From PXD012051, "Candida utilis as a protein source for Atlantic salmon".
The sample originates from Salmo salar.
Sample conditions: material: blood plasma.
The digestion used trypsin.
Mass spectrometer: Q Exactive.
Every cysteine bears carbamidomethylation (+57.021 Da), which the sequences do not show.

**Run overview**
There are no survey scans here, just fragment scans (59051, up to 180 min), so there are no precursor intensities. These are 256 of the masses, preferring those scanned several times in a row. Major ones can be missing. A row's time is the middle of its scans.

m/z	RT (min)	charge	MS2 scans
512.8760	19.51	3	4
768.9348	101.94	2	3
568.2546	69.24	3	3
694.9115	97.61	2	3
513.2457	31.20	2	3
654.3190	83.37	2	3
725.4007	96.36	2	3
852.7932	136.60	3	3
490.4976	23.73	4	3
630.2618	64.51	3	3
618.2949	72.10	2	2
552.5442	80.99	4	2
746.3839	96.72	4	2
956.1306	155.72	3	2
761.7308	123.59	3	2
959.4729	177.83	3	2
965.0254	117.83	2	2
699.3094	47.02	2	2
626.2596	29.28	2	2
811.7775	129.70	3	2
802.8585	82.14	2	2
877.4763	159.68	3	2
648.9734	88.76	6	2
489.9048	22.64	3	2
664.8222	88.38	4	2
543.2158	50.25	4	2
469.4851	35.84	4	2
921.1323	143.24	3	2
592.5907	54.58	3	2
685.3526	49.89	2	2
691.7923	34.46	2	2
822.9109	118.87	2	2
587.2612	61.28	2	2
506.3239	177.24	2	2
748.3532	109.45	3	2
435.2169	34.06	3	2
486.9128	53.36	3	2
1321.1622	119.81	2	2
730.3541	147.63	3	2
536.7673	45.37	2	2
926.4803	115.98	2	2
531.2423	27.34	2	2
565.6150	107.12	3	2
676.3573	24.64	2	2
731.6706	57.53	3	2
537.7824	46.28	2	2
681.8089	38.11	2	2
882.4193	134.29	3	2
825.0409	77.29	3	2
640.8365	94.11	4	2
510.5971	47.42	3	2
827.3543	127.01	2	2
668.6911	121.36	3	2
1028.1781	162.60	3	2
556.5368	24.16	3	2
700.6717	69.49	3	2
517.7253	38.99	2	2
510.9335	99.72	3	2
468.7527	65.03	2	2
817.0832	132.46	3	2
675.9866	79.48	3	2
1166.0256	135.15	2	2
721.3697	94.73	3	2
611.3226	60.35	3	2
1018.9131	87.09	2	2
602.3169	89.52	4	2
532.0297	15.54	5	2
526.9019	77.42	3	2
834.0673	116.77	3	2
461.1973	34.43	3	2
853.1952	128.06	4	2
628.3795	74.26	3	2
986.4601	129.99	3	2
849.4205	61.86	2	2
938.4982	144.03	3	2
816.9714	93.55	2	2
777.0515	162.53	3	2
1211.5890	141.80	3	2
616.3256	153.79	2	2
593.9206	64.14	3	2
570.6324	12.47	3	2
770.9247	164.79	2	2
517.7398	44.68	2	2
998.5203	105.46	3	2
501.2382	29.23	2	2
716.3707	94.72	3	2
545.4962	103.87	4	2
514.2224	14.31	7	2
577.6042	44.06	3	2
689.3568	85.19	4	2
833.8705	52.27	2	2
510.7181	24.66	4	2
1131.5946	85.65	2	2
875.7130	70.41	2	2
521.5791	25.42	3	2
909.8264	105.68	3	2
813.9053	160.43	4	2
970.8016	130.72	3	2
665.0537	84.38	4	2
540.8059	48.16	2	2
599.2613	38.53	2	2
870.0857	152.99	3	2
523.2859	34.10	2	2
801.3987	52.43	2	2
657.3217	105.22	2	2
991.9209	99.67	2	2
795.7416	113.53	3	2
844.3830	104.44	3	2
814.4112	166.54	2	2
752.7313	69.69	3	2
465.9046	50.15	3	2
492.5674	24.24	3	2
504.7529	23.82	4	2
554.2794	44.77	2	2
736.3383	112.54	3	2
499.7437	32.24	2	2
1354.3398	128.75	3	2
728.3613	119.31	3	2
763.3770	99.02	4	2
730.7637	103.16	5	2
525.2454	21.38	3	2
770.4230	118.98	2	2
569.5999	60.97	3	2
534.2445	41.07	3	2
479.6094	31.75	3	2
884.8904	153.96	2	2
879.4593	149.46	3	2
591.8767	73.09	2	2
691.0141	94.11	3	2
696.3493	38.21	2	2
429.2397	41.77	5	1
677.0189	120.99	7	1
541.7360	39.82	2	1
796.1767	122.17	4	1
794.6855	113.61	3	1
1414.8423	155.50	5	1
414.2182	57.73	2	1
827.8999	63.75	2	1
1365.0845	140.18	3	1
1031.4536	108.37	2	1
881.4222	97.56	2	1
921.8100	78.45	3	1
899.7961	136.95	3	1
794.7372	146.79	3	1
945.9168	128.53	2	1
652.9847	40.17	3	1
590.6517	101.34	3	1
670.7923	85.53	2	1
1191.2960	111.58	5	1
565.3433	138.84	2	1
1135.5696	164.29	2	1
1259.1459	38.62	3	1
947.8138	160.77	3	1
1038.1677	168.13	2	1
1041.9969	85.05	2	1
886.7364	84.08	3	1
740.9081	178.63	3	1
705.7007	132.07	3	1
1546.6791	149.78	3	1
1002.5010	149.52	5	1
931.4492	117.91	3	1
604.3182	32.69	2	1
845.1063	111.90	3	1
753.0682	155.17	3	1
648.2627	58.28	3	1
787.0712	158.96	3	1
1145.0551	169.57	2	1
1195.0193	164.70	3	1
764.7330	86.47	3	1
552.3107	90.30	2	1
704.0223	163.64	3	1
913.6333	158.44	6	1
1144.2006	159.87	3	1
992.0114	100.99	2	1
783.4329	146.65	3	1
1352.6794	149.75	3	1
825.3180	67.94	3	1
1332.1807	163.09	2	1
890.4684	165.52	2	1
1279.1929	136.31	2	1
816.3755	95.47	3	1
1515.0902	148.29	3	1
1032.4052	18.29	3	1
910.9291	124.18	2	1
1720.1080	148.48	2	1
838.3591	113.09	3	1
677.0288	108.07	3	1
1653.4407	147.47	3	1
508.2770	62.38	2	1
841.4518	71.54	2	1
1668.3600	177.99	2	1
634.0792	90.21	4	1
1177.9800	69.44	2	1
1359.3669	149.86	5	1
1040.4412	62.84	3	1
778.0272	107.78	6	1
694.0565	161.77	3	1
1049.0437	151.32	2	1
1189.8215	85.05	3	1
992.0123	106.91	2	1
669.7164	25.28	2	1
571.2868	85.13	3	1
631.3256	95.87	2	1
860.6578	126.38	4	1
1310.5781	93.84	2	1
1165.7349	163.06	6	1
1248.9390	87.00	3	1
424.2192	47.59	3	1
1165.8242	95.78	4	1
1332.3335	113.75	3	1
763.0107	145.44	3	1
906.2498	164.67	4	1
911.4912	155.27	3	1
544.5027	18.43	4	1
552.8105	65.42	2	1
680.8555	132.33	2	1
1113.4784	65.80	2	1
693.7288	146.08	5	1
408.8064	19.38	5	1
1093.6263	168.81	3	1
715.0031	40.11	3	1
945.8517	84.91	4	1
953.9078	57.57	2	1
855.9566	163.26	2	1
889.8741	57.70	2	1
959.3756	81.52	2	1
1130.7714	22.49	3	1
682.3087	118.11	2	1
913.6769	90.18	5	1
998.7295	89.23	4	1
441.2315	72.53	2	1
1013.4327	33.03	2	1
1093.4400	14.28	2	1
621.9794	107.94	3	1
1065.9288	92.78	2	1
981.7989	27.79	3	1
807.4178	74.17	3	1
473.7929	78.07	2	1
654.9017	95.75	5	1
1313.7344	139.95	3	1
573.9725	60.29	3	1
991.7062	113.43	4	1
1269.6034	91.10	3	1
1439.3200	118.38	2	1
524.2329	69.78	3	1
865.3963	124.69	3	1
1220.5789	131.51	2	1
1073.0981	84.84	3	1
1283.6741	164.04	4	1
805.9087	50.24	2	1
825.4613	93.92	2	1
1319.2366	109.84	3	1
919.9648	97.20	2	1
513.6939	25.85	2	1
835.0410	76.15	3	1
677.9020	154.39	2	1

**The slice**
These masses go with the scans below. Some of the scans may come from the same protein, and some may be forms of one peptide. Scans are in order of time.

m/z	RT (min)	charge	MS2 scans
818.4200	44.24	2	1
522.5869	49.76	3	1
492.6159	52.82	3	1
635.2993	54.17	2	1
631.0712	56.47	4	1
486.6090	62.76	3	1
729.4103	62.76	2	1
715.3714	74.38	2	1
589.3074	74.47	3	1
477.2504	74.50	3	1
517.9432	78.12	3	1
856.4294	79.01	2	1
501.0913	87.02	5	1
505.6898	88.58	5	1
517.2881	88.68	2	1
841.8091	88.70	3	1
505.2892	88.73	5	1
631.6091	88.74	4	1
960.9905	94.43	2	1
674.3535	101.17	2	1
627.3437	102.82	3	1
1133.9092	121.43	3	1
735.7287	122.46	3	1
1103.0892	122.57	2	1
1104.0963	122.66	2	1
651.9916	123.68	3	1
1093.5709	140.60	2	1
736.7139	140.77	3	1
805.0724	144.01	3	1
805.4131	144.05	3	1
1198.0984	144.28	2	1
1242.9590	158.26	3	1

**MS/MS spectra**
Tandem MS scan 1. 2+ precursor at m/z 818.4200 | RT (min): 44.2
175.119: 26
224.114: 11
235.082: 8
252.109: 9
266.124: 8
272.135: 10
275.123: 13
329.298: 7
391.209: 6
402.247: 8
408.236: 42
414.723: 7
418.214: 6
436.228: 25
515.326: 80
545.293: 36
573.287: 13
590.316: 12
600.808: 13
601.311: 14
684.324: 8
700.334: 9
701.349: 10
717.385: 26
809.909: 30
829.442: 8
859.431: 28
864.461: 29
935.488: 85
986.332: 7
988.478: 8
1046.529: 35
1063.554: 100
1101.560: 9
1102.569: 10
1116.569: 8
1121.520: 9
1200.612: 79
Matched peaks: y1+ = 175.119, y3+ = 402.247, y4+ = 515.326, y6+ = 717.385, y7+ = 864.461, y8+ = 935.488, y9+ = 1063.554, y10+ = 1200.612, y10++ = 600.808, b4+ = 436.228, b5+ = 573.287, b6+ = 701.349, b10+ = 1121.520, y2-NH3+ = 272.135, y9-NH3+ = 1046.529, b4-H2O+ = 418.214, b6-NH3+ = 684.324, b9-H2O+ = 988.478, a4+ = 408.236, a5+ = 545.293, prec-NH3++ = 809.909, int. NH-CO = 224.114, int. NH = 252.109, int. HQ = 266.124, int. HH = 275.123, y10++ isotope = 601.311
Likeliest peptide: ALNHHQAFSDIINR (prob. 0.99)

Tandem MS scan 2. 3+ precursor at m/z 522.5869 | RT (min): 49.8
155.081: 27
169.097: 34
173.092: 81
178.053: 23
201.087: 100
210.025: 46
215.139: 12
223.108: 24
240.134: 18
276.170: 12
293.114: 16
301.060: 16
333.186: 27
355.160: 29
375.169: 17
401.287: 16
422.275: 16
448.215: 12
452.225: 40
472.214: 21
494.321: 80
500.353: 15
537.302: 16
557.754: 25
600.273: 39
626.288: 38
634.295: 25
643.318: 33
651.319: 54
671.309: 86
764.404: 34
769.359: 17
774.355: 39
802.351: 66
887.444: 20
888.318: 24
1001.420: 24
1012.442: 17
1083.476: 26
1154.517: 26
Matched peaks: y4+ = 452.225, y6+ = 651.319, y7+ = 764.404, b4+ = 472.214, b5+ = 600.273, b6+ = 671.309, b7+ = 802.351, y6-NH3+ = 634.295, b11-NH3+ = 1154.517, a6+ = 643.318, a7+ = 774.355
Likeliest peptide: RDEAQAMIQAGYGR (prob. 0.90)

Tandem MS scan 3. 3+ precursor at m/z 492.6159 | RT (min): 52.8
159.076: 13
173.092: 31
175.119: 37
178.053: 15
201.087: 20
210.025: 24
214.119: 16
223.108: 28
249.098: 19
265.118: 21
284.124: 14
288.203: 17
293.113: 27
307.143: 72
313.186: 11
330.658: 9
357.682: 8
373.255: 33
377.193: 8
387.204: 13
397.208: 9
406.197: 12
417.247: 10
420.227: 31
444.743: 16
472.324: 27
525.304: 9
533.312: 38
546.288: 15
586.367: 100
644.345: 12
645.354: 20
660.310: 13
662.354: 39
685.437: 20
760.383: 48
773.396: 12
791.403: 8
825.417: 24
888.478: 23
Matched peaks: y1+ = 175.119, y3+ = 373.255, y4+ = 472.324, y5+ = 586.367, y6+ = 685.437, b7+ = 791.403, b2-H2O+ = 249.098, b3-H2O+ = 377.193, b6-H2O+ = 660.310, b6-H2O++ = 330.658, b7-H2O+ = 773.396, b7-H2O++ = 387.204, int. PAD = 284.124, int. VNV = 313.186, int. PADL = 397.208
Likeliest peptide: EHKPADLVNVVVR (prob. 0.90)
Apparently also in the isolation window: ASYELLCK (2+), giving b2+ = 159.076, y2+ = 307.143, y3+ = 420.227, y4+ = 533.312, y5+ = 662.354, y6+ = 825.417

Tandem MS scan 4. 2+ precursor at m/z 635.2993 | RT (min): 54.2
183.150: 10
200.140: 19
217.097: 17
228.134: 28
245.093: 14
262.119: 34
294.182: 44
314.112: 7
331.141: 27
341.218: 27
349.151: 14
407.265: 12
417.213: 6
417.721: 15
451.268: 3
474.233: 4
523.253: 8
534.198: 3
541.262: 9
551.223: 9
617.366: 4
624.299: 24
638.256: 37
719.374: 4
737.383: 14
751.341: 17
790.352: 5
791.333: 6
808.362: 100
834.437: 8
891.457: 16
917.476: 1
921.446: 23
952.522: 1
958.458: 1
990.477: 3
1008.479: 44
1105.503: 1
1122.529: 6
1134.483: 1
Matched peaks: y4+ = 551.223, y5+ = 638.256, y6+ = 751.341, y7+ = 808.362, y8+ = 921.446, y9+ = 1008.479, y10+ = 1122.529, b2+ = 262.119, b3+ = 349.151, b7+ = 719.374, y4-NH3+ = 534.198, y7-H2O+ = 790.352, y7-NH3+ = 791.333, y9-H2O+ = 990.477, y10-NH3+ = 1105.503, b2-NH3+ = 245.093, b3-H2O+ = 331.141
Likeliest peptide: FNSLGLSCESR (prob. 0.99)

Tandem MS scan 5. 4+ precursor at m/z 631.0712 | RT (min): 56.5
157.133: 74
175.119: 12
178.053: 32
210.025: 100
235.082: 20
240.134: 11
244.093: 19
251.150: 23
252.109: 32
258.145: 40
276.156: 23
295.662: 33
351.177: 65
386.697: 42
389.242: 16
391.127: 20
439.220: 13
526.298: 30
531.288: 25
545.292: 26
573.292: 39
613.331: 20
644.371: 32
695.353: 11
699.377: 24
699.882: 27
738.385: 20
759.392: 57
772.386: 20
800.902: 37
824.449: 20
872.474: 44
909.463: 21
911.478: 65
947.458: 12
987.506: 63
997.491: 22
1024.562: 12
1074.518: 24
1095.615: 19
Matched peaks: y2+ = 276.156, y3+ = 389.242, y4+ = 526.298, y6+ = 738.385, y11++ = 699.377, y15++ = 909.463, b5+ = 573.292, b6++ = 351.177, b7+ = 772.386, b7++ = 386.697, y2-H2O+ = 258.145, b14-NH3++ = 800.902, a2+ = 157.133, a5+ = 545.292, y11++ isotope = 699.882
Likeliest peptide: ALNHHQAFSDIINRYPDHLEK with an M+3 precursor (prob. 0.80) / ALNHHQAFSDIIN(deam)RYPDHLEK with an M+2 precursor (prob. 0.05)

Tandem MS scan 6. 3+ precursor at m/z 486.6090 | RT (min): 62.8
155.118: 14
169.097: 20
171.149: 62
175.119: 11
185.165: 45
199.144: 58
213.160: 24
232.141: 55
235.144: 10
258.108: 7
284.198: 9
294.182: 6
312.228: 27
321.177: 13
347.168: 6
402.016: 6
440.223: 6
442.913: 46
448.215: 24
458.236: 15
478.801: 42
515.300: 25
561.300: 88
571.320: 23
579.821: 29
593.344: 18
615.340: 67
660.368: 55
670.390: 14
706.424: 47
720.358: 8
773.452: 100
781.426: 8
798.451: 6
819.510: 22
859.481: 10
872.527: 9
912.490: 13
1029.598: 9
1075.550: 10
Matched peaks: y3+ = 321.177, y4+ = 458.236, y5+ = 571.320, y6+ = 670.390, y7+ = 798.451, y8+ = 912.490, y9+ = 1075.550, b3+ = 284.198, b6+ = 660.368, y4-H2O+ = 440.223, y7-NH3+ = 781.426
Likeliest peptide: GLLVYNQVLHSSK (prob. 0.99)
Apparently also in the isolation window: VVLVLTDGR (2+), giving y1+ = 175.119, b2+ = 199.144, y2+ = 232.141, b3+ = 312.228, y3+ = 347.168, y4+ = 448.215, y5+ = 561.300, y7+ = 773.452

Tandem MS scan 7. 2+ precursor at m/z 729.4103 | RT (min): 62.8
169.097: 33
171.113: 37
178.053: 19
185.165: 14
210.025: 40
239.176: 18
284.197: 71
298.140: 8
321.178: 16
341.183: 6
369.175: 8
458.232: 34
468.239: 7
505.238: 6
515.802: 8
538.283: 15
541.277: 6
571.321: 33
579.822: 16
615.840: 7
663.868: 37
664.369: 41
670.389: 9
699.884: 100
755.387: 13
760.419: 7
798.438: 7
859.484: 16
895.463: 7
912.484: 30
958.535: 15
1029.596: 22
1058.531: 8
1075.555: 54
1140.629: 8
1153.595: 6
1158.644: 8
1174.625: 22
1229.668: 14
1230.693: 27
The same neutral mass as scan 6, at another charge and at about the same time. The peaks in common include that scan's b3+, y3+, y4+, y5+, y6+, y8+ and y9+.
Matched peaks: y3+ = 321.178, y4+ = 458.232, y5+ = 571.321, y6+ = 670.389, y8+ = 912.484, y9+ = 1075.555, y9++ = 538.283, y10+ = 1174.625, b2+ = 171.113, b3+ = 284.197, y8-NH3+ = 895.463, y9-NH3+ = 1058.531, int. VYNQ = 505.238
Likeliest peptide: GLLVYNQVLHSSK (prob. 0.99)

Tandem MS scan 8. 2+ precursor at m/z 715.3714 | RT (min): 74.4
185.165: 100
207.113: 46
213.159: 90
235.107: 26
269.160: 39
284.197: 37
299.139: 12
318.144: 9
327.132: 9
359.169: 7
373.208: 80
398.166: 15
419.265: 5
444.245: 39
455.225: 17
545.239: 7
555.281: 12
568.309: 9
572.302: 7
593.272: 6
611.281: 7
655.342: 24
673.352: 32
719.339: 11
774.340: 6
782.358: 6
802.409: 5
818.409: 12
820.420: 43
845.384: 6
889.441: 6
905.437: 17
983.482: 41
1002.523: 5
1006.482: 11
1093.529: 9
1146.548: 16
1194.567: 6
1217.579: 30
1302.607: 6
Matched peaks: y3+ = 373.208, y4+ = 444.245, y5+ = 572.302, y6+ = 673.352, y7+ = 820.420, y8+ = 983.482, y9+ = 1146.548, y10+ = 1217.579, b2+ = 213.159, b3+ = 284.197, y5-NH3+ = 555.281, y6-H2O+ = 655.342, y7-H2O+ = 802.409, a2+ = 185.165, int. AY-CO = 207.113, int. AY = 235.107, int. YY-CO = 299.139, int. YY = 327.132, int. AYYF = 545.239
Likeliest peptide: LVAYYFTQAPEK (prob. 0.99)

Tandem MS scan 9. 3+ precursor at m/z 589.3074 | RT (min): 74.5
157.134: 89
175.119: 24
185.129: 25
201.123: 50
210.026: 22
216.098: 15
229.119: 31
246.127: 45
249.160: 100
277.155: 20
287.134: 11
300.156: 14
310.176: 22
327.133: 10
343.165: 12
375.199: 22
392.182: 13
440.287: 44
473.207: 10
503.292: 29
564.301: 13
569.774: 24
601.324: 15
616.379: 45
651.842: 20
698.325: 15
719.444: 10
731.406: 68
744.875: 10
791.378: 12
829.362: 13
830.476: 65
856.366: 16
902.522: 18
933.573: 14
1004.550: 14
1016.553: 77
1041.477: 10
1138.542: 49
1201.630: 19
Matched peaks: y1+ = 175.119, y3+ = 375.199, y4+ = 503.292, y5+ = 616.379, y6+ = 731.406, y7+ = 830.476, y8+ = 1016.553, y10+ = 1201.630, y10++ = 601.324, y11++ = 651.842, y13++ = 744.875, b2+ = 277.155, b3+ = 392.182, y2-NH3+ = 287.134, y9-NH3++ = 564.301, a2+ = 249.160, int. LD-CO = 201.123, int. LD = 229.119, int. LDA = 300.156
Likeliest peptide: YLDATGQWVDLKAER with an M+1 precursor (prob. 0.90)

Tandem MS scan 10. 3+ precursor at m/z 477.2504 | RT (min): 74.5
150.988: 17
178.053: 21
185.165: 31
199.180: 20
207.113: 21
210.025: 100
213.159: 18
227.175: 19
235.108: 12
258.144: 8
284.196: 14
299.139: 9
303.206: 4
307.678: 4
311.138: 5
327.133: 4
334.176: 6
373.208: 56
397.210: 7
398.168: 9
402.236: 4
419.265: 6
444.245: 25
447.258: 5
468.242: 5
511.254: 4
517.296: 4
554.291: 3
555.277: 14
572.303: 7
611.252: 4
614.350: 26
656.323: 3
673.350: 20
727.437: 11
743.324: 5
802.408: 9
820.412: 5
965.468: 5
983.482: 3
The same neutral mass as scan 8, at another charge and at about the same time. The peaks in common include scan 8's b2+, b3+, y3+, y4+, y5+, y6+, y7+ and y8+.
Matched peaks: y3+ = 373.208, y4+ = 444.245, y5+ = 572.303, y6+ = 673.350, y7+ = 820.412, y8+ = 983.482, b2+ = 213.159, b3+ = 284.196, b4+ = 447.258, y2-H2O+ = 258.144, y5-H2O+ = 554.291, y5-NH3+ = 555.277, y6-NH3+ = 656.323, y7-H2O+ = 802.408, y8-H2O+ = 965.468, a2+ = 185.165, a4+ = 419.265, int. AY-CO = 207.113, int. AY = 235.108, int. YY-CO = 299.139, int. YF = 311.138, int. YY = 327.133, int. VAY = 334.176, int. AYY = 398.168
Likeliest peptide: LVAYYFTQAPEK (prob. 0.99)

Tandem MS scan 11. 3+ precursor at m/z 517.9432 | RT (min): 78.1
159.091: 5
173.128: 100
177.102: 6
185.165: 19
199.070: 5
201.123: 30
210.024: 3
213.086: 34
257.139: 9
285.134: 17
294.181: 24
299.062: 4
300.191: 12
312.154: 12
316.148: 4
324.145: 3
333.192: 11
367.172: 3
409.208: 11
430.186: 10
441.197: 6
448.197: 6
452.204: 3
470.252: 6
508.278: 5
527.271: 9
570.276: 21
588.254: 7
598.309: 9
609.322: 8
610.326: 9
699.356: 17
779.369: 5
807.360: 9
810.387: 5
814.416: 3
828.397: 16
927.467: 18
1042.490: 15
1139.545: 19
Matched peaks: y2+ = 333.192, y3+ = 470.252, y4+ = 527.271, y5+ = 598.309, y6+ = 699.356, y7+ = 828.397, y8+ = 927.467, y9+ = 1042.490, y10+ = 1139.545, y10++ = 570.276, b2+ = 201.123, b3+ = 300.191, y7-H2O+ = 810.387, a2+ = 173.128, int. PD = 213.086, int. PDV = 312.154, int. HW = 324.145, int. TAGH = 367.172, int. PDVE = 441.197, int. AGHW = 452.204, Imm-W = 159.091
Likeliest peptide: SIVIPDVETAGHWK (prob. 0.99)
Apparently also in the isolation window: HFYASEGFTVDFK (3+), giving b2+ = 285.134, y2+ = 294.181, y3+ = 409.208, b3+ = 448.197, y4+ = 508.278, y5+ = 609.322

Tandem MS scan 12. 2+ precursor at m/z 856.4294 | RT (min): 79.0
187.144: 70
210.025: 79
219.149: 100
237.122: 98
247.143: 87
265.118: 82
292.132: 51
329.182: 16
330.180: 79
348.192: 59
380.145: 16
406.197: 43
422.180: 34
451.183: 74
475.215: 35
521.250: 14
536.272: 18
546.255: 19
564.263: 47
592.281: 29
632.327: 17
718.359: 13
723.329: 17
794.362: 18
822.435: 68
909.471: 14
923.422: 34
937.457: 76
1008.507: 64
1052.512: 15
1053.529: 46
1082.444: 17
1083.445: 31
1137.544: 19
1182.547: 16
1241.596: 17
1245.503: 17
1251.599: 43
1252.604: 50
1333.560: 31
Matched peaks: y7+ = 822.435, y8+ = 937.457, y9+ = 1008.507, y10+ = 1137.544, y11+ = 1251.599, b2+ = 247.143, b3+ = 348.192, b3-H2O+ = 330.180, a2+ = 219.149, int. TLN = 329.182, y11+ isotope = 1252.604
Likeliest peptide: FVTLNEAN(deam)GYQEVVK (prob. 0.99)

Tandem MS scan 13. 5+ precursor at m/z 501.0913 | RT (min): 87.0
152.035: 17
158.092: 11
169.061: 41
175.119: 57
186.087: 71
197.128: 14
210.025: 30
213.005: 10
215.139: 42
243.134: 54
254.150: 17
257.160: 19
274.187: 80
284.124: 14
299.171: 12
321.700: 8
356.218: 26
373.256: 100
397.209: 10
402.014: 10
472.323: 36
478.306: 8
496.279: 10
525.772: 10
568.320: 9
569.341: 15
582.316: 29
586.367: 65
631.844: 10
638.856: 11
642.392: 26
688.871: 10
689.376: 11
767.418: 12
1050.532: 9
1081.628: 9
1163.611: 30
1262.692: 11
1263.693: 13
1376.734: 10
Compared with scan 3, this peptide measures about 1025.59 Da heavier. The peaks in common include that scan's y1+, y3+, y4+ and y5+.
Matched peaks: y1+ = 175.119, y2+ = 274.187, y3+ = 373.256, y4+ = 472.323, y5+ = 586.367, y10+ = 1081.628, b2+ = 186.087, b3+ = 299.171, y2-NH3+ = 257.160, y5-NH3+ = 569.341, b2-NH3+ = 169.061, a2+ = 158.092, int. IE-CO = 215.139, int. IE = 243.134, int. PAD = 284.124, int. IEI = 356.218, int. PADL = 397.209, int. PADLV = 496.279, int. PFKEHK = 767.418
Likeliest peptide: GQIEILPFKEHKPADLVNVVVR (prob. 0.90)

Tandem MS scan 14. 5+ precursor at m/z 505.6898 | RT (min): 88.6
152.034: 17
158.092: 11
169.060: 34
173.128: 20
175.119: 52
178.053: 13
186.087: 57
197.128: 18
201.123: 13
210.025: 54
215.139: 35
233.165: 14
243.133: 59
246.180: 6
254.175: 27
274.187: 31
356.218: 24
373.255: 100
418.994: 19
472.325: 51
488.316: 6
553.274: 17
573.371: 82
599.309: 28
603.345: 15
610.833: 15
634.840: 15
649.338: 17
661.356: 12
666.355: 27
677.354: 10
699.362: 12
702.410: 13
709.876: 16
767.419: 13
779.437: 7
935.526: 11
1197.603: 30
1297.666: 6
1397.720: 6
Matched peaks: y1+ = 175.119, y2+ = 274.187, y3+ = 373.255, y4+ = 472.325, y5+ = 573.371, b2+ = 186.087, b2-NH3+ = 169.060, a2+ = 158.092, int. VT-CO = 173.128, int. VT = 201.123, int. IE-CO = 215.139, int. IE = 243.133, int. IEI = 356.218, int. PFKEHK = 767.419
Likeliest peptide: GQIEIIPFKEHKPADFVTVVVR with an M+2 precursor (prob. 0.90)

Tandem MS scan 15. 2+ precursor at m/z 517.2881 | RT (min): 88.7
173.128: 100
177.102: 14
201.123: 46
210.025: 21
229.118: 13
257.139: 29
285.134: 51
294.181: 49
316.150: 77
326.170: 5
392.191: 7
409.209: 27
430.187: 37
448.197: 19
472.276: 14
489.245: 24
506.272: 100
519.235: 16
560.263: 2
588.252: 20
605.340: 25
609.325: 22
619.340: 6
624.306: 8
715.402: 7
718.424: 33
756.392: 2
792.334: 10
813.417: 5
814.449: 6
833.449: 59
Matched peaks: y4+ = 506.272, y5+ = 605.340, y6+ = 718.424, y7+ = 833.449, b2+ = 201.123, b3+ = 316.150, y3-NH3+ = 392.191, y4-NH3+ = 489.245, a2+ = 173.128, int. LD = 229.118
Likeliest peptide: SLDLVPSFR (prob. 0.99)

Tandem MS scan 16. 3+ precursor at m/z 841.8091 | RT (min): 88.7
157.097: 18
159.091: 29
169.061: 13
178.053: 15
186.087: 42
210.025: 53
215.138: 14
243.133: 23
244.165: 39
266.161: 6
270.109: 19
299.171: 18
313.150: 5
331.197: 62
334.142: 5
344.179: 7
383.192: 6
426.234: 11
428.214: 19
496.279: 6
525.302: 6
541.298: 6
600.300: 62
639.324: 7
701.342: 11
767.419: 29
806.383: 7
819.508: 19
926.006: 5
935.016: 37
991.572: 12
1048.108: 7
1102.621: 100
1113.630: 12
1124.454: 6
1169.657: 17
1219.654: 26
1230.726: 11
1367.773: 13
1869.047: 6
Matched peaks: y7+ = 819.508, y10+ = 1102.621, y11+ = 1230.726, y12+ = 1367.773, y16+ = 1869.047, y16++ = 935.016, y17++ = 991.572, y18++ = 1048.108, b2+ = 186.087, b3+ = 299.171, b4+ = 428.214, b5+ = 541.298, b16++ = 926.006, b2-NH3+ = 169.061, int. ADF = 334.142, int. PFKEH = 639.324, int. PFKEHK = 767.419
Likeliest peptide: GQIEIIPFKEHKPADFVTVVVR with an M+1 precursor (prob. 0.90)

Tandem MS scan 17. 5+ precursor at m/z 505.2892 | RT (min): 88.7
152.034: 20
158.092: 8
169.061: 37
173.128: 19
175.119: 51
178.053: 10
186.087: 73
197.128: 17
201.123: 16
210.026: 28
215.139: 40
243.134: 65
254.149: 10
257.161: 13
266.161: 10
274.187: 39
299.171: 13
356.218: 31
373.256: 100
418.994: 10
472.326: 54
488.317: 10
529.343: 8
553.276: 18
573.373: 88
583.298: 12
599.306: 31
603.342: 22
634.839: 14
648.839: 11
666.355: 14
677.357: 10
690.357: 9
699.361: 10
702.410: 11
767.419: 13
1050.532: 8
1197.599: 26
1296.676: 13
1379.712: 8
Matched peaks: y1+ = 175.119, y2+ = 274.187, y3+ = 373.256, y4+ = 472.326, y5+ = 573.373, b2+ = 186.087, b3+ = 299.171, y2-NH3+ = 257.161, b2-NH3+ = 169.061, a2+ = 158.092, int. VT-CO = 173.128, int. VT = 201.123, int. IE-CO = 215.139, int. IE = 243.134, int. HK = 266.161, int. IEI = 356.218, int. PFKEHK = 767.419
Likeliest peptide: GQIEIIPFKEHKPADFVTVVVR (prob. 0.90)

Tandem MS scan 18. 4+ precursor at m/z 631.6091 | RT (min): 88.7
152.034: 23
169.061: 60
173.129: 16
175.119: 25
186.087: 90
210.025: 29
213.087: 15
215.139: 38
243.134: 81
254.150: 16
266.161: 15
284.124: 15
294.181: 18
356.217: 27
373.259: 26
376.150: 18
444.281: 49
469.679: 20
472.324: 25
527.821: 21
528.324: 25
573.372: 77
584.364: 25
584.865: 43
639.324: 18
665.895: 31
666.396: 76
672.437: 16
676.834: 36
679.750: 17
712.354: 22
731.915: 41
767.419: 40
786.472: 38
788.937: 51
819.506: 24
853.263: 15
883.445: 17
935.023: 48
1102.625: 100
Matched peaks: y1+ = 175.119, y3+ = 373.259, y4+ = 472.324, y5+ = 573.372, y6+ = 672.437, y7+ = 819.506, y10+ = 1102.625, y16++ = 935.023, b2+ = 186.087, b2-NH3+ = 169.061, int. PAD = 284.124, int. IEI = 356.217, int. PFKEH = 639.324, int. PFKEHK = 767.419
Likeliest peptide: GQIEIIPFKEHKPADFVTVVVR with an M+1 precursor (prob. 0.90)

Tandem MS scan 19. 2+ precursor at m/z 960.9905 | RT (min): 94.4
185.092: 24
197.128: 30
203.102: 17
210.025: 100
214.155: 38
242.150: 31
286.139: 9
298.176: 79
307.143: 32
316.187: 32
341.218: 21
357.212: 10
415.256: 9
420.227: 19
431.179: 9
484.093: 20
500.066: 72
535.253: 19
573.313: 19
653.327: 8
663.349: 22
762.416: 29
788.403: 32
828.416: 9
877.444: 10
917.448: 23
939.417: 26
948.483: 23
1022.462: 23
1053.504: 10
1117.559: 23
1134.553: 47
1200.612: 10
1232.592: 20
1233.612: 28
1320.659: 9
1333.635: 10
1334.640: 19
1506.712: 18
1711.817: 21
Matched peaks: y2+ = 307.143, y3+ = 420.227, y4+ = 535.253, y5+ = 663.349, y6+ = 762.416, y7+ = 877.444, y8+ = 948.483, y9+ = 1134.553, y10+ = 1233.612, y11+ = 1320.659, y13+ = 1506.712, b2+ = 203.102, b3+ = 316.187, b4+ = 415.256, b2-H2O+ = 185.092, b3-H2O+ = 298.176, int. VAD = 286.139, int. KDI = 357.212
Likeliest peptide: TTIVADSVWADVKDICK (prob. 0.99)

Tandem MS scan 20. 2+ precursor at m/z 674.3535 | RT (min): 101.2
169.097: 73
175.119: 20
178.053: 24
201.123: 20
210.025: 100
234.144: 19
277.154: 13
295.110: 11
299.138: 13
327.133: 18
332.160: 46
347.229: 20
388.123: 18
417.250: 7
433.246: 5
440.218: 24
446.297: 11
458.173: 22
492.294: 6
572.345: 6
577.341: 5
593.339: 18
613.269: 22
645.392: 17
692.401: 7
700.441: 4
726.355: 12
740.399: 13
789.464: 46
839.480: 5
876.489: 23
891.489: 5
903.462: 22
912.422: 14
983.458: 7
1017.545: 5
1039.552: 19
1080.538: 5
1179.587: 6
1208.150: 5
Matched peaks: y2+ = 234.144, y3+ = 347.229, y4+ = 446.297, y5+ = 577.341, y6+ = 740.399, y7+ = 903.462, b2+ = 169.097, b3+ = 332.160, int. YIY = 440.218, int. YYM = 458.173
Likeliest peptide: PAYIYYMVLSK (prob. 0.99)

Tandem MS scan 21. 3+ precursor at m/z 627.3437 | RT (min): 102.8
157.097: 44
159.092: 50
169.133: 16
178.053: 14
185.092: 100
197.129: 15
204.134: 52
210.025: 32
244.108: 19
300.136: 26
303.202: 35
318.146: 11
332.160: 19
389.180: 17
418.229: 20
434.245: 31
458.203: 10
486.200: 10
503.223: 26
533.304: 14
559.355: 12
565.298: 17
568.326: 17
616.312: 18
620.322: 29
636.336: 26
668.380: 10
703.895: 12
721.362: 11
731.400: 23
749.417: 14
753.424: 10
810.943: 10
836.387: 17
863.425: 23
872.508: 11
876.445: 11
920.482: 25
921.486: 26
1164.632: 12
Matched peaks: y2+ = 204.134, y5+ = 559.355, y8+ = 872.508, y10+ = 1164.632, y13++ = 731.400, b3+ = 318.146, b3-H2O+ = 300.136
Likeliest peptide: MSVVPSLYEEAIKNIGK with an M+2 precursor (prob. 0.85)

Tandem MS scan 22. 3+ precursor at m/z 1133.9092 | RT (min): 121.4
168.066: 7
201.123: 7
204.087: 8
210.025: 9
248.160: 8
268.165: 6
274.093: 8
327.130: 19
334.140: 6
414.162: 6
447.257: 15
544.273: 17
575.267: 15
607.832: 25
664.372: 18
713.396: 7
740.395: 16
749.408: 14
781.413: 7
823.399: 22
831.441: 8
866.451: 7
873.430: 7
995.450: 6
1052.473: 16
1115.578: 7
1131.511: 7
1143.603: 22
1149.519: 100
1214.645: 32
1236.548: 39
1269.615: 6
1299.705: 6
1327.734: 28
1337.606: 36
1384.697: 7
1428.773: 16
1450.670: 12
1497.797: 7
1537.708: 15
Matched peaks: y2+ = 248.160, y4+ = 447.257, y8+ = 823.399, y10+ = 995.450, y11+ = 1052.473, y12+ = 1149.519, y12++ = 575.267, y13+ = 1236.548, y14+ = 1337.606, y15+ = 1450.670, y16+ = 1537.708, b6+ = 713.396, b10+ = 1143.603, b11+ = 1214.645, b11++ = 607.832, b12+ = 1327.734, b12++ = 664.372, b13+ = 1428.773, y12-H2O+ = 1131.511, b14-H2O+ = 1497.797, b14-H2O++ = 749.408, b15-NH3++ = 831.441, b16-H2O++ = 866.451, a2+ = 201.123, int. PGGD = 327.130, int. PGGDS = 414.162
Likeliest peptide: LDSLQRPFSVAITSYALSLTSPGGDSASMAQTK (prob. 0.90)

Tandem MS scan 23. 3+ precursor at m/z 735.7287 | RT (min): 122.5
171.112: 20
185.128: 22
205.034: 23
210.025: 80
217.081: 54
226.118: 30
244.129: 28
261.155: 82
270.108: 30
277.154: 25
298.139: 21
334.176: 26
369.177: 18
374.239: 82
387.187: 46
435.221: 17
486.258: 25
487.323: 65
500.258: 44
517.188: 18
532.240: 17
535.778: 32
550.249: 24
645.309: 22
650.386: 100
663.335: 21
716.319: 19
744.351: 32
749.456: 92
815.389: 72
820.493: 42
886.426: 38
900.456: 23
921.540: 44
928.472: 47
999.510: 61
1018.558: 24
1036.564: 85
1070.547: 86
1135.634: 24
Matched peaks: y2+ = 261.155, y3+ = 374.239, y4+ = 487.323, y5+ = 650.386, y6+ = 749.456, y7+ = 820.493, y8+ = 921.540, y9+ = 1036.564, y10+ = 1135.634, b2+ = 217.081, b5+ = 517.188, b7+ = 744.351, b8+ = 815.389, b9+ = 928.472, b10+ = 999.510, b10++ = 500.258, b11+ = 1070.547, b11++ = 535.778, y2-NH3+ = 244.129, y9-H2O+ = 1018.558, int. VA = 171.112, int. AL = 185.128, int. YI = 277.154, int. AVY = 334.176, int. AVDT = 387.187, int. TAVY = 435.221
Likeliest peptide: TDQGDKVALAAVDTAVYILNK (prob. 0.99)

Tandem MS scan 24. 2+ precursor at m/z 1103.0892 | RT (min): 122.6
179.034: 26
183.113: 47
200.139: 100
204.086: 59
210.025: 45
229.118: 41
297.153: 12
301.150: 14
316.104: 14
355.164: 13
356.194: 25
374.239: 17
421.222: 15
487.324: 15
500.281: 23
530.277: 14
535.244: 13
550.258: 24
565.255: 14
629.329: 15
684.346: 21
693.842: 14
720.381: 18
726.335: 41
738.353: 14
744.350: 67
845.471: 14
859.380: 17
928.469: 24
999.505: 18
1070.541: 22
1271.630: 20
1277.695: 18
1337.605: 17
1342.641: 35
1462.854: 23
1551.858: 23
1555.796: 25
Same neutral mass as scan 23, in a different charge state and at about the same time. Shared peaks include that scan's b7+, b9+, b10+, b11+, y3+ and y4+.
Matched peaks: y3+ = 374.239, y4+ = 487.324, y12+ = 1277.695, b7+ = 744.350, b9+ = 928.469, b10+ = 999.505, b11+ = 1070.541, b16+ = 1555.796, b7-H2O+ = 726.335, b14-H2O++ = 684.346, int. GDK = 301.150
Likeliest peptide: TDQGDKVALAAVDTAVYILNK (prob. 0.90)

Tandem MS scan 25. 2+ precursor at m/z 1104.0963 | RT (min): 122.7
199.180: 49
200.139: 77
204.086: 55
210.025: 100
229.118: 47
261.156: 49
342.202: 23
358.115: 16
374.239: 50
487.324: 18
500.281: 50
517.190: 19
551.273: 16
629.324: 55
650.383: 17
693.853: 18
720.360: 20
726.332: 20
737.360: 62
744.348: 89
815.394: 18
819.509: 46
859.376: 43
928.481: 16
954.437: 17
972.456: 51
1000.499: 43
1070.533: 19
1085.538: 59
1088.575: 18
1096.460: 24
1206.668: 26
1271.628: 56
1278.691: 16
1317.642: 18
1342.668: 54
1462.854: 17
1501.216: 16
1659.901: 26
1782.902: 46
Matched peaks: y2+ = 261.156, y3+ = 374.239, y4+ = 487.324, y5+ = 650.383, y11+ = 1206.668, b5+ = 517.190, b7+ = 744.348, b8+ = 815.394, b9+ = 928.481, b11+ = 1070.533, b7-H2O+ = 726.332, b15-NH3++ = 720.360
Likeliest peptide: TDQGDKVALAAVDTAVYILNK with an M+2 precursor (prob. 0.99)

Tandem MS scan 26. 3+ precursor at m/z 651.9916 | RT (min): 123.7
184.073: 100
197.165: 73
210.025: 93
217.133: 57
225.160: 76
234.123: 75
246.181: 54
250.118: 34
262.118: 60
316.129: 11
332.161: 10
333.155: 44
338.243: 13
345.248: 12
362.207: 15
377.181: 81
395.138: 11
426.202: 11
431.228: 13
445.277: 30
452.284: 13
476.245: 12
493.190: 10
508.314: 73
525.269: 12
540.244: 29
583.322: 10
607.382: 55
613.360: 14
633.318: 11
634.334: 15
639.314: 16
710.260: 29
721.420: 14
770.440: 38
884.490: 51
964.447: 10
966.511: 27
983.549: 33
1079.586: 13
Matched peaks: y2+ = 246.181, y3+ = 345.248, y4+ = 508.314, y5+ = 607.382, y6+ = 770.440, y7+ = 884.490, y8+ = 983.549, b2+ = 262.118, b3+ = 333.155, b4+ = 493.190, y8-NH3+ = 966.511, b3-NH3+ = 316.129, b6-NH3+ = 710.260, a2+ = 234.123, int. FSP = 332.161, int. VYV = 362.207, int. VNY = 377.181, int. CFS = 395.138, int. YVY = 426.202, int. SPFV = 431.228, int. YVYV = 525.269, int. NYVY = 540.244
Likeliest peptide: NFACFSPFVNYVYVVK (prob. 0.99)

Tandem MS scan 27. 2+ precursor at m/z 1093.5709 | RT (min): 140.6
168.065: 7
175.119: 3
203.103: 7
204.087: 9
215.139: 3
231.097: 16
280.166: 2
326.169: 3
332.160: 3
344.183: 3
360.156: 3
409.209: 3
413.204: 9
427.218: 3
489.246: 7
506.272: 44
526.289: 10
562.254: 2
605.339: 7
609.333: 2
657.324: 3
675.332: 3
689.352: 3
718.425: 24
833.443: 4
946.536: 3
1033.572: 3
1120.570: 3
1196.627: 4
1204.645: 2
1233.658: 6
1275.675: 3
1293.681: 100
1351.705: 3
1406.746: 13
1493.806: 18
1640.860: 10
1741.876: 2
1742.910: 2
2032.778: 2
Against scan 15, the neutral mass is about 1152.57 Da heavier. Shared peaks include scan 15's y4+, y5+, y6+ and y7+.
Matched peaks: y1+ = 175.119, y4+ = 506.272, y5+ = 605.339, y6+ = 718.425, y7+ = 833.443, y8+ = 946.536, y9+ = 1033.572, y10+ = 1196.627, y11+ = 1293.681, y12+ = 1406.746, y13+ = 1493.806, y14+ = 1640.860, b2+ = 231.097, b3+ = 344.183, y4-NH3+ = 489.246, y11-H2O+ = 1275.675, b3-H2O+ = 326.169, b4-H2O+ = 427.218, b6-H2O+ = 675.332, a2+ = 203.103, int. LT = 215.139, int. PSF = 332.160, int. PYSLDL = 689.352
Likeliest peptide: TELTTFSLPYSLDLVPSFR (prob. 0.99)

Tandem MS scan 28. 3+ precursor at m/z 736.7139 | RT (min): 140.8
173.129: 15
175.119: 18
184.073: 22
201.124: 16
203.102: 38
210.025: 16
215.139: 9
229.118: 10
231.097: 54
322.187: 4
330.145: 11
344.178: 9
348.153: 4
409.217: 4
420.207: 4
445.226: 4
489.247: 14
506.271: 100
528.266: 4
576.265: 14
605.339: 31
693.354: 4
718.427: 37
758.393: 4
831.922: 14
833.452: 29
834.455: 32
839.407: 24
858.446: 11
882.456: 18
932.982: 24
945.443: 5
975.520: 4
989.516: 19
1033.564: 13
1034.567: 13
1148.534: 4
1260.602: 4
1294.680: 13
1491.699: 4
Matched peaks: -
Likeliest peptide: no reliable match

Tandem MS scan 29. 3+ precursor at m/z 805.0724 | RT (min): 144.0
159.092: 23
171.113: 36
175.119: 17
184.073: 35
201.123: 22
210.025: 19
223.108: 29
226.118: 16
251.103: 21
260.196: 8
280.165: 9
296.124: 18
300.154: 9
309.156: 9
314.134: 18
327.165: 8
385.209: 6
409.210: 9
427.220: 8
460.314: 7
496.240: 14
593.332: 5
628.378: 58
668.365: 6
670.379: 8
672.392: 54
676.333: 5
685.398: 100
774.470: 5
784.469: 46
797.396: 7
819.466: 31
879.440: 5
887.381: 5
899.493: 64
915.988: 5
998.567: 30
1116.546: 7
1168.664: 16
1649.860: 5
Matched peaks: y1+ = 175.119, y6+ = 628.378, y7+ = 685.398, y8+ = 784.469, y9+ = 899.493, y10+ = 998.567, y12+ = 1168.664, b2+ = 251.103, a2+ = 223.108, int. GI = 171.113, int. PQ = 226.118, int. PQT-H2O = 309.156, int. PQT = 327.165, int. GIVD = 385.209, Imm-W = 159.092
Likeliest peptide: SYFPQTWM(ox)WGIVDVGPSGLVR with an M+2 precursor (prob. 0.70) / SYFPQTWMW(ox)GIVDVGPSGLVR with an M+2 precursor (prob. 0.10) / SYFPQTW(ox)MWGIVDVGPSGLVR with an M+2 precursor (prob. 0.05)

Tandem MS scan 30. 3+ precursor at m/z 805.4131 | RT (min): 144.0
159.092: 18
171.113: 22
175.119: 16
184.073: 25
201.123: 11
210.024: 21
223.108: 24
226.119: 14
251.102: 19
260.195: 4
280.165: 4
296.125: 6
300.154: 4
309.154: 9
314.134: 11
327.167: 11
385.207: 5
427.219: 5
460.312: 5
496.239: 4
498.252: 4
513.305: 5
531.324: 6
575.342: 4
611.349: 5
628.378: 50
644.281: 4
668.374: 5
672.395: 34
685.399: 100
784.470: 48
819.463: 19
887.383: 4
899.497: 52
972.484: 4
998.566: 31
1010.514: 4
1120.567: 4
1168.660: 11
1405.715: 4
Matched peaks: y1+ = 175.119, y5+ = 531.324, y6+ = 628.378, y7+ = 685.399, y8+ = 784.470, y9+ = 899.497, y10+ = 998.566, y12+ = 1168.660, b2+ = 251.102, y6-NH3+ = 611.349, y7-NH3+ = 668.374, a2+ = 223.108, int. GI = 171.113, int. PQ = 226.119, int. PQT-H2O = 309.154, int. PQT = 327.167, int. GIVD = 385.207, Imm-W = 159.092
Likeliest peptide: SYFPQTWM(ox)WGIVDVGPSGLVR with an M+3 precursor (prob. 0.70) / SYFPQTWMW(ox)GIVDVGPSGLVR with an M+3 precursor (prob. 0.10) / SYFPQTW(ox)MWGIVDVGPSGLVR with an M+3 precursor (prob. 0.05)

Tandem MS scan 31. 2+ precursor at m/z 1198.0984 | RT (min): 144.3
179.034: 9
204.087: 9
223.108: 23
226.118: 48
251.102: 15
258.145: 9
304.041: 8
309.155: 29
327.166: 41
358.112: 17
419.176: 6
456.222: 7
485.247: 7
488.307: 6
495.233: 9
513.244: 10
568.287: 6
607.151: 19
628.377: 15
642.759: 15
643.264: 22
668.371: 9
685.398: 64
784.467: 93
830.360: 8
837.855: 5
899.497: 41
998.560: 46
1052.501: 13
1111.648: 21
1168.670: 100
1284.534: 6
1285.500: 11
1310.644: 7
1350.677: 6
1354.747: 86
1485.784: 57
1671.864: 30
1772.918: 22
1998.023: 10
Matched peaks: y6+ = 628.377, y7+ = 685.398, y8+ = 784.467, y9+ = 899.497, y10+ = 998.560, y11+ = 1111.648, y12+ = 1168.670, y13+ = 1354.747, y14+ = 1485.784, y15+ = 1671.864, y16+ = 1772.918, y18+ = 1998.023, b2+ = 251.102, b10+ = 1284.534, y7-NH3+ = 668.371, a2+ = 223.108, int. PQ = 226.118, int. SGL = 258.145, int. PQT-H2O = 309.155, int. PQT = 327.166, int. TWM = 419.176, int. PQTW = 513.244, int. PQTWMW = 830.360
Likeliest peptide: SYFPQTWMWGIVDVGPSGLVR (prob. 0.99)

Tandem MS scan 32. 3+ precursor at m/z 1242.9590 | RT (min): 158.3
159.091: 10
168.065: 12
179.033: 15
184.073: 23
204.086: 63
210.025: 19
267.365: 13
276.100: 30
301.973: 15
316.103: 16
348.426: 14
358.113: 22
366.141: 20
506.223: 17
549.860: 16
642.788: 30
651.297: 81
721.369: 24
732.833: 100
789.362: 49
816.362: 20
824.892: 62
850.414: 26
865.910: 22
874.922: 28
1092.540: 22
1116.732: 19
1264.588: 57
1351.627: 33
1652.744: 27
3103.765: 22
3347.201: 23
Matched peaks: y7+ = 721.369, y8+ = 850.414, y10+ = 1092.540, y12+ = 1264.588, y13+ = 1351.627, y16+ = 1652.744, b11++ = 651.297, b12++ = 732.833, b14++ = 824.892, b11-NH3++ = 642.788, b15-NH3++ = 865.910
Likeliest peptide: QSIQHMEGYNLYIAVIVLETASGDLEEAESTSVK with an M+2 precursor (prob. 0.90)

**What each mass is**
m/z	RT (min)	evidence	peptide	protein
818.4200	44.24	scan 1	ALNHHQAFSDIINR	Complement C4-B (A0A1S3NRS7)
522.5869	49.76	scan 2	RDEAQAMIQAGYGR	a variant or close relative of Complement C4-B (A0A1S3NRS7)
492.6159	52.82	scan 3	EHKPADLVNVVVR	Complement C4-B (A0A1S3NRS7)
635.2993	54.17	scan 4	FNSLGLSCESR	a variant or close relative of Complement C4-B (A0A1S3NRS7)
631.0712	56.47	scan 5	ALNHHQAFSDIINRYPDHLEK with an M+3 precursor (uncertain)	Complement C4-B (A0A1S3NRS7)
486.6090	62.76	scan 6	GLLVYNQVLHSSK	a variant or close relative of Complement C4-B (A0A1S3NRS7)
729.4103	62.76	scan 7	GLLVYNQVLHSSK	a variant or close relative of Complement C4-B (A0A1S3NRS7)
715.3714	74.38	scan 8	LVAYYFTQAPEK	Complement C4-B (A0A1S3NRS7)
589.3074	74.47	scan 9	YLDATGQWVDLKAER with an M+1 precursor	a variant or close relative of Complement C4-B (A0A1S3NRS7)
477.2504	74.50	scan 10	LVAYYFTQAPEK	Complement C4-B (A0A1S3NRS7)
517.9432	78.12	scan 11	SIVIPDVETAGHWK	a variant or close relative of Complement C4-B (A0A1S3NRS7)
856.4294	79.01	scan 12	FVTLNEAN(deam)GYQEVVK	Complement C4-B (A0A1S3NRS7)
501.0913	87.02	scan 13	GQIEILPFKEHKPADLVNVVVR	Complement C4-B (A0A1S3NRS7)
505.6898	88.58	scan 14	GQIEIIPFKEHKPADFVTVVVR with an M+2 precursor	a variant or close relative of Complement C4-B (A0A1S3NRS7)
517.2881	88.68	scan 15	SLDLVPSFR	Complement C4-B (A0A1S3NRS7)
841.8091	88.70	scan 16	GQIEIIPFKEHKPADFVTVVVR with an M+1 precursor	a variant or close relative of Complement C4-B (A0A1S3NRS7)
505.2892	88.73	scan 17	GQIEIIPFKEHKPADFVTVVVR	a variant or close relative of Complement C4-B (A0A1S3NRS7)
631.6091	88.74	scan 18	GQIEIIPFKEHKPADFVTVVVR with an M+1 precursor	a variant or close relative of Complement C4-B (A0A1S3NRS7)
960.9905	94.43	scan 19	TTIVADSVWADVKDICK	Complement C4-B (A0A1S3NRS7)
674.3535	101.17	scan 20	PAYIYYMVLSK	Complement C4-B (A0A1S3NRS7)
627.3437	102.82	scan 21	MSVVPSLYEEAIKNIGK with an M+2 precursor	Complement C4-B (A0A1S3NRS7)
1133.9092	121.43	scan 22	LDSLQRPFSVAITSYALSLTSPGGDSASMAQTK	a variant or close relative of Complement C4-B (A0A1S3NRS7)
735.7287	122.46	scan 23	TDQGDKVALAAVDTAVYILNK	Complement C4-B (A0A1S3NRS7)
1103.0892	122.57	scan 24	TDQGDKVALAAVDTAVYILNK	Complement C4-B (A0A1S3NRS7)
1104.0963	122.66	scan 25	TDQGDKVALAAVDTAVYILNK with an M+2 precursor	Complement C4-B (A0A1S3NRS7)
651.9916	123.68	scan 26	NFACFSPFVNYVYVVK	a variant or close relative of Complement C4-B (A0A1S3NRS7)
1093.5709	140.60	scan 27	TELTTFSLPYSLDLVPSFR	Complement C4-B (A0A1S3NRS7)
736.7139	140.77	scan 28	unknown	-
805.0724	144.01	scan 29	SYFPQTWM(ox)WGIVDVGPSGLVR with an M+2 precursor (site uncertain)	a variant or close relative of Complement C4-B (A0A1S3NRS7)
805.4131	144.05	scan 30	SYFPQTWM(ox)WGIVDVGPSGLVR with an M+3 precursor (site uncertain)	a variant or close relative of Complement C4-B (A0A1S3NRS7)
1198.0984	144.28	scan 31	SYFPQTWMWGIVDVGPSGLVR	a variant or close relative of Complement C4-B (A0A1S3NRS7)
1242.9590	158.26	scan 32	QSIQHMEGYNLYIAVIVLETASGDLEEAESTSVK with an M+2 precursor	Complement C4-B (A0A1S3NRS7)

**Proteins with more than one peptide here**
- Scans 1, 2, 3, 4, 5, 6, 7, 8, 9, 10, 11, 12, 13, 14, 15, 16, 17, 18, 19, 20, 21, 22, 23, 24, 25, 26, 27, 29, 30, 31 and 32: 22 peptides of Complement C4-B (LOC106581002, A0A1S3NRS7) or of its close relatives.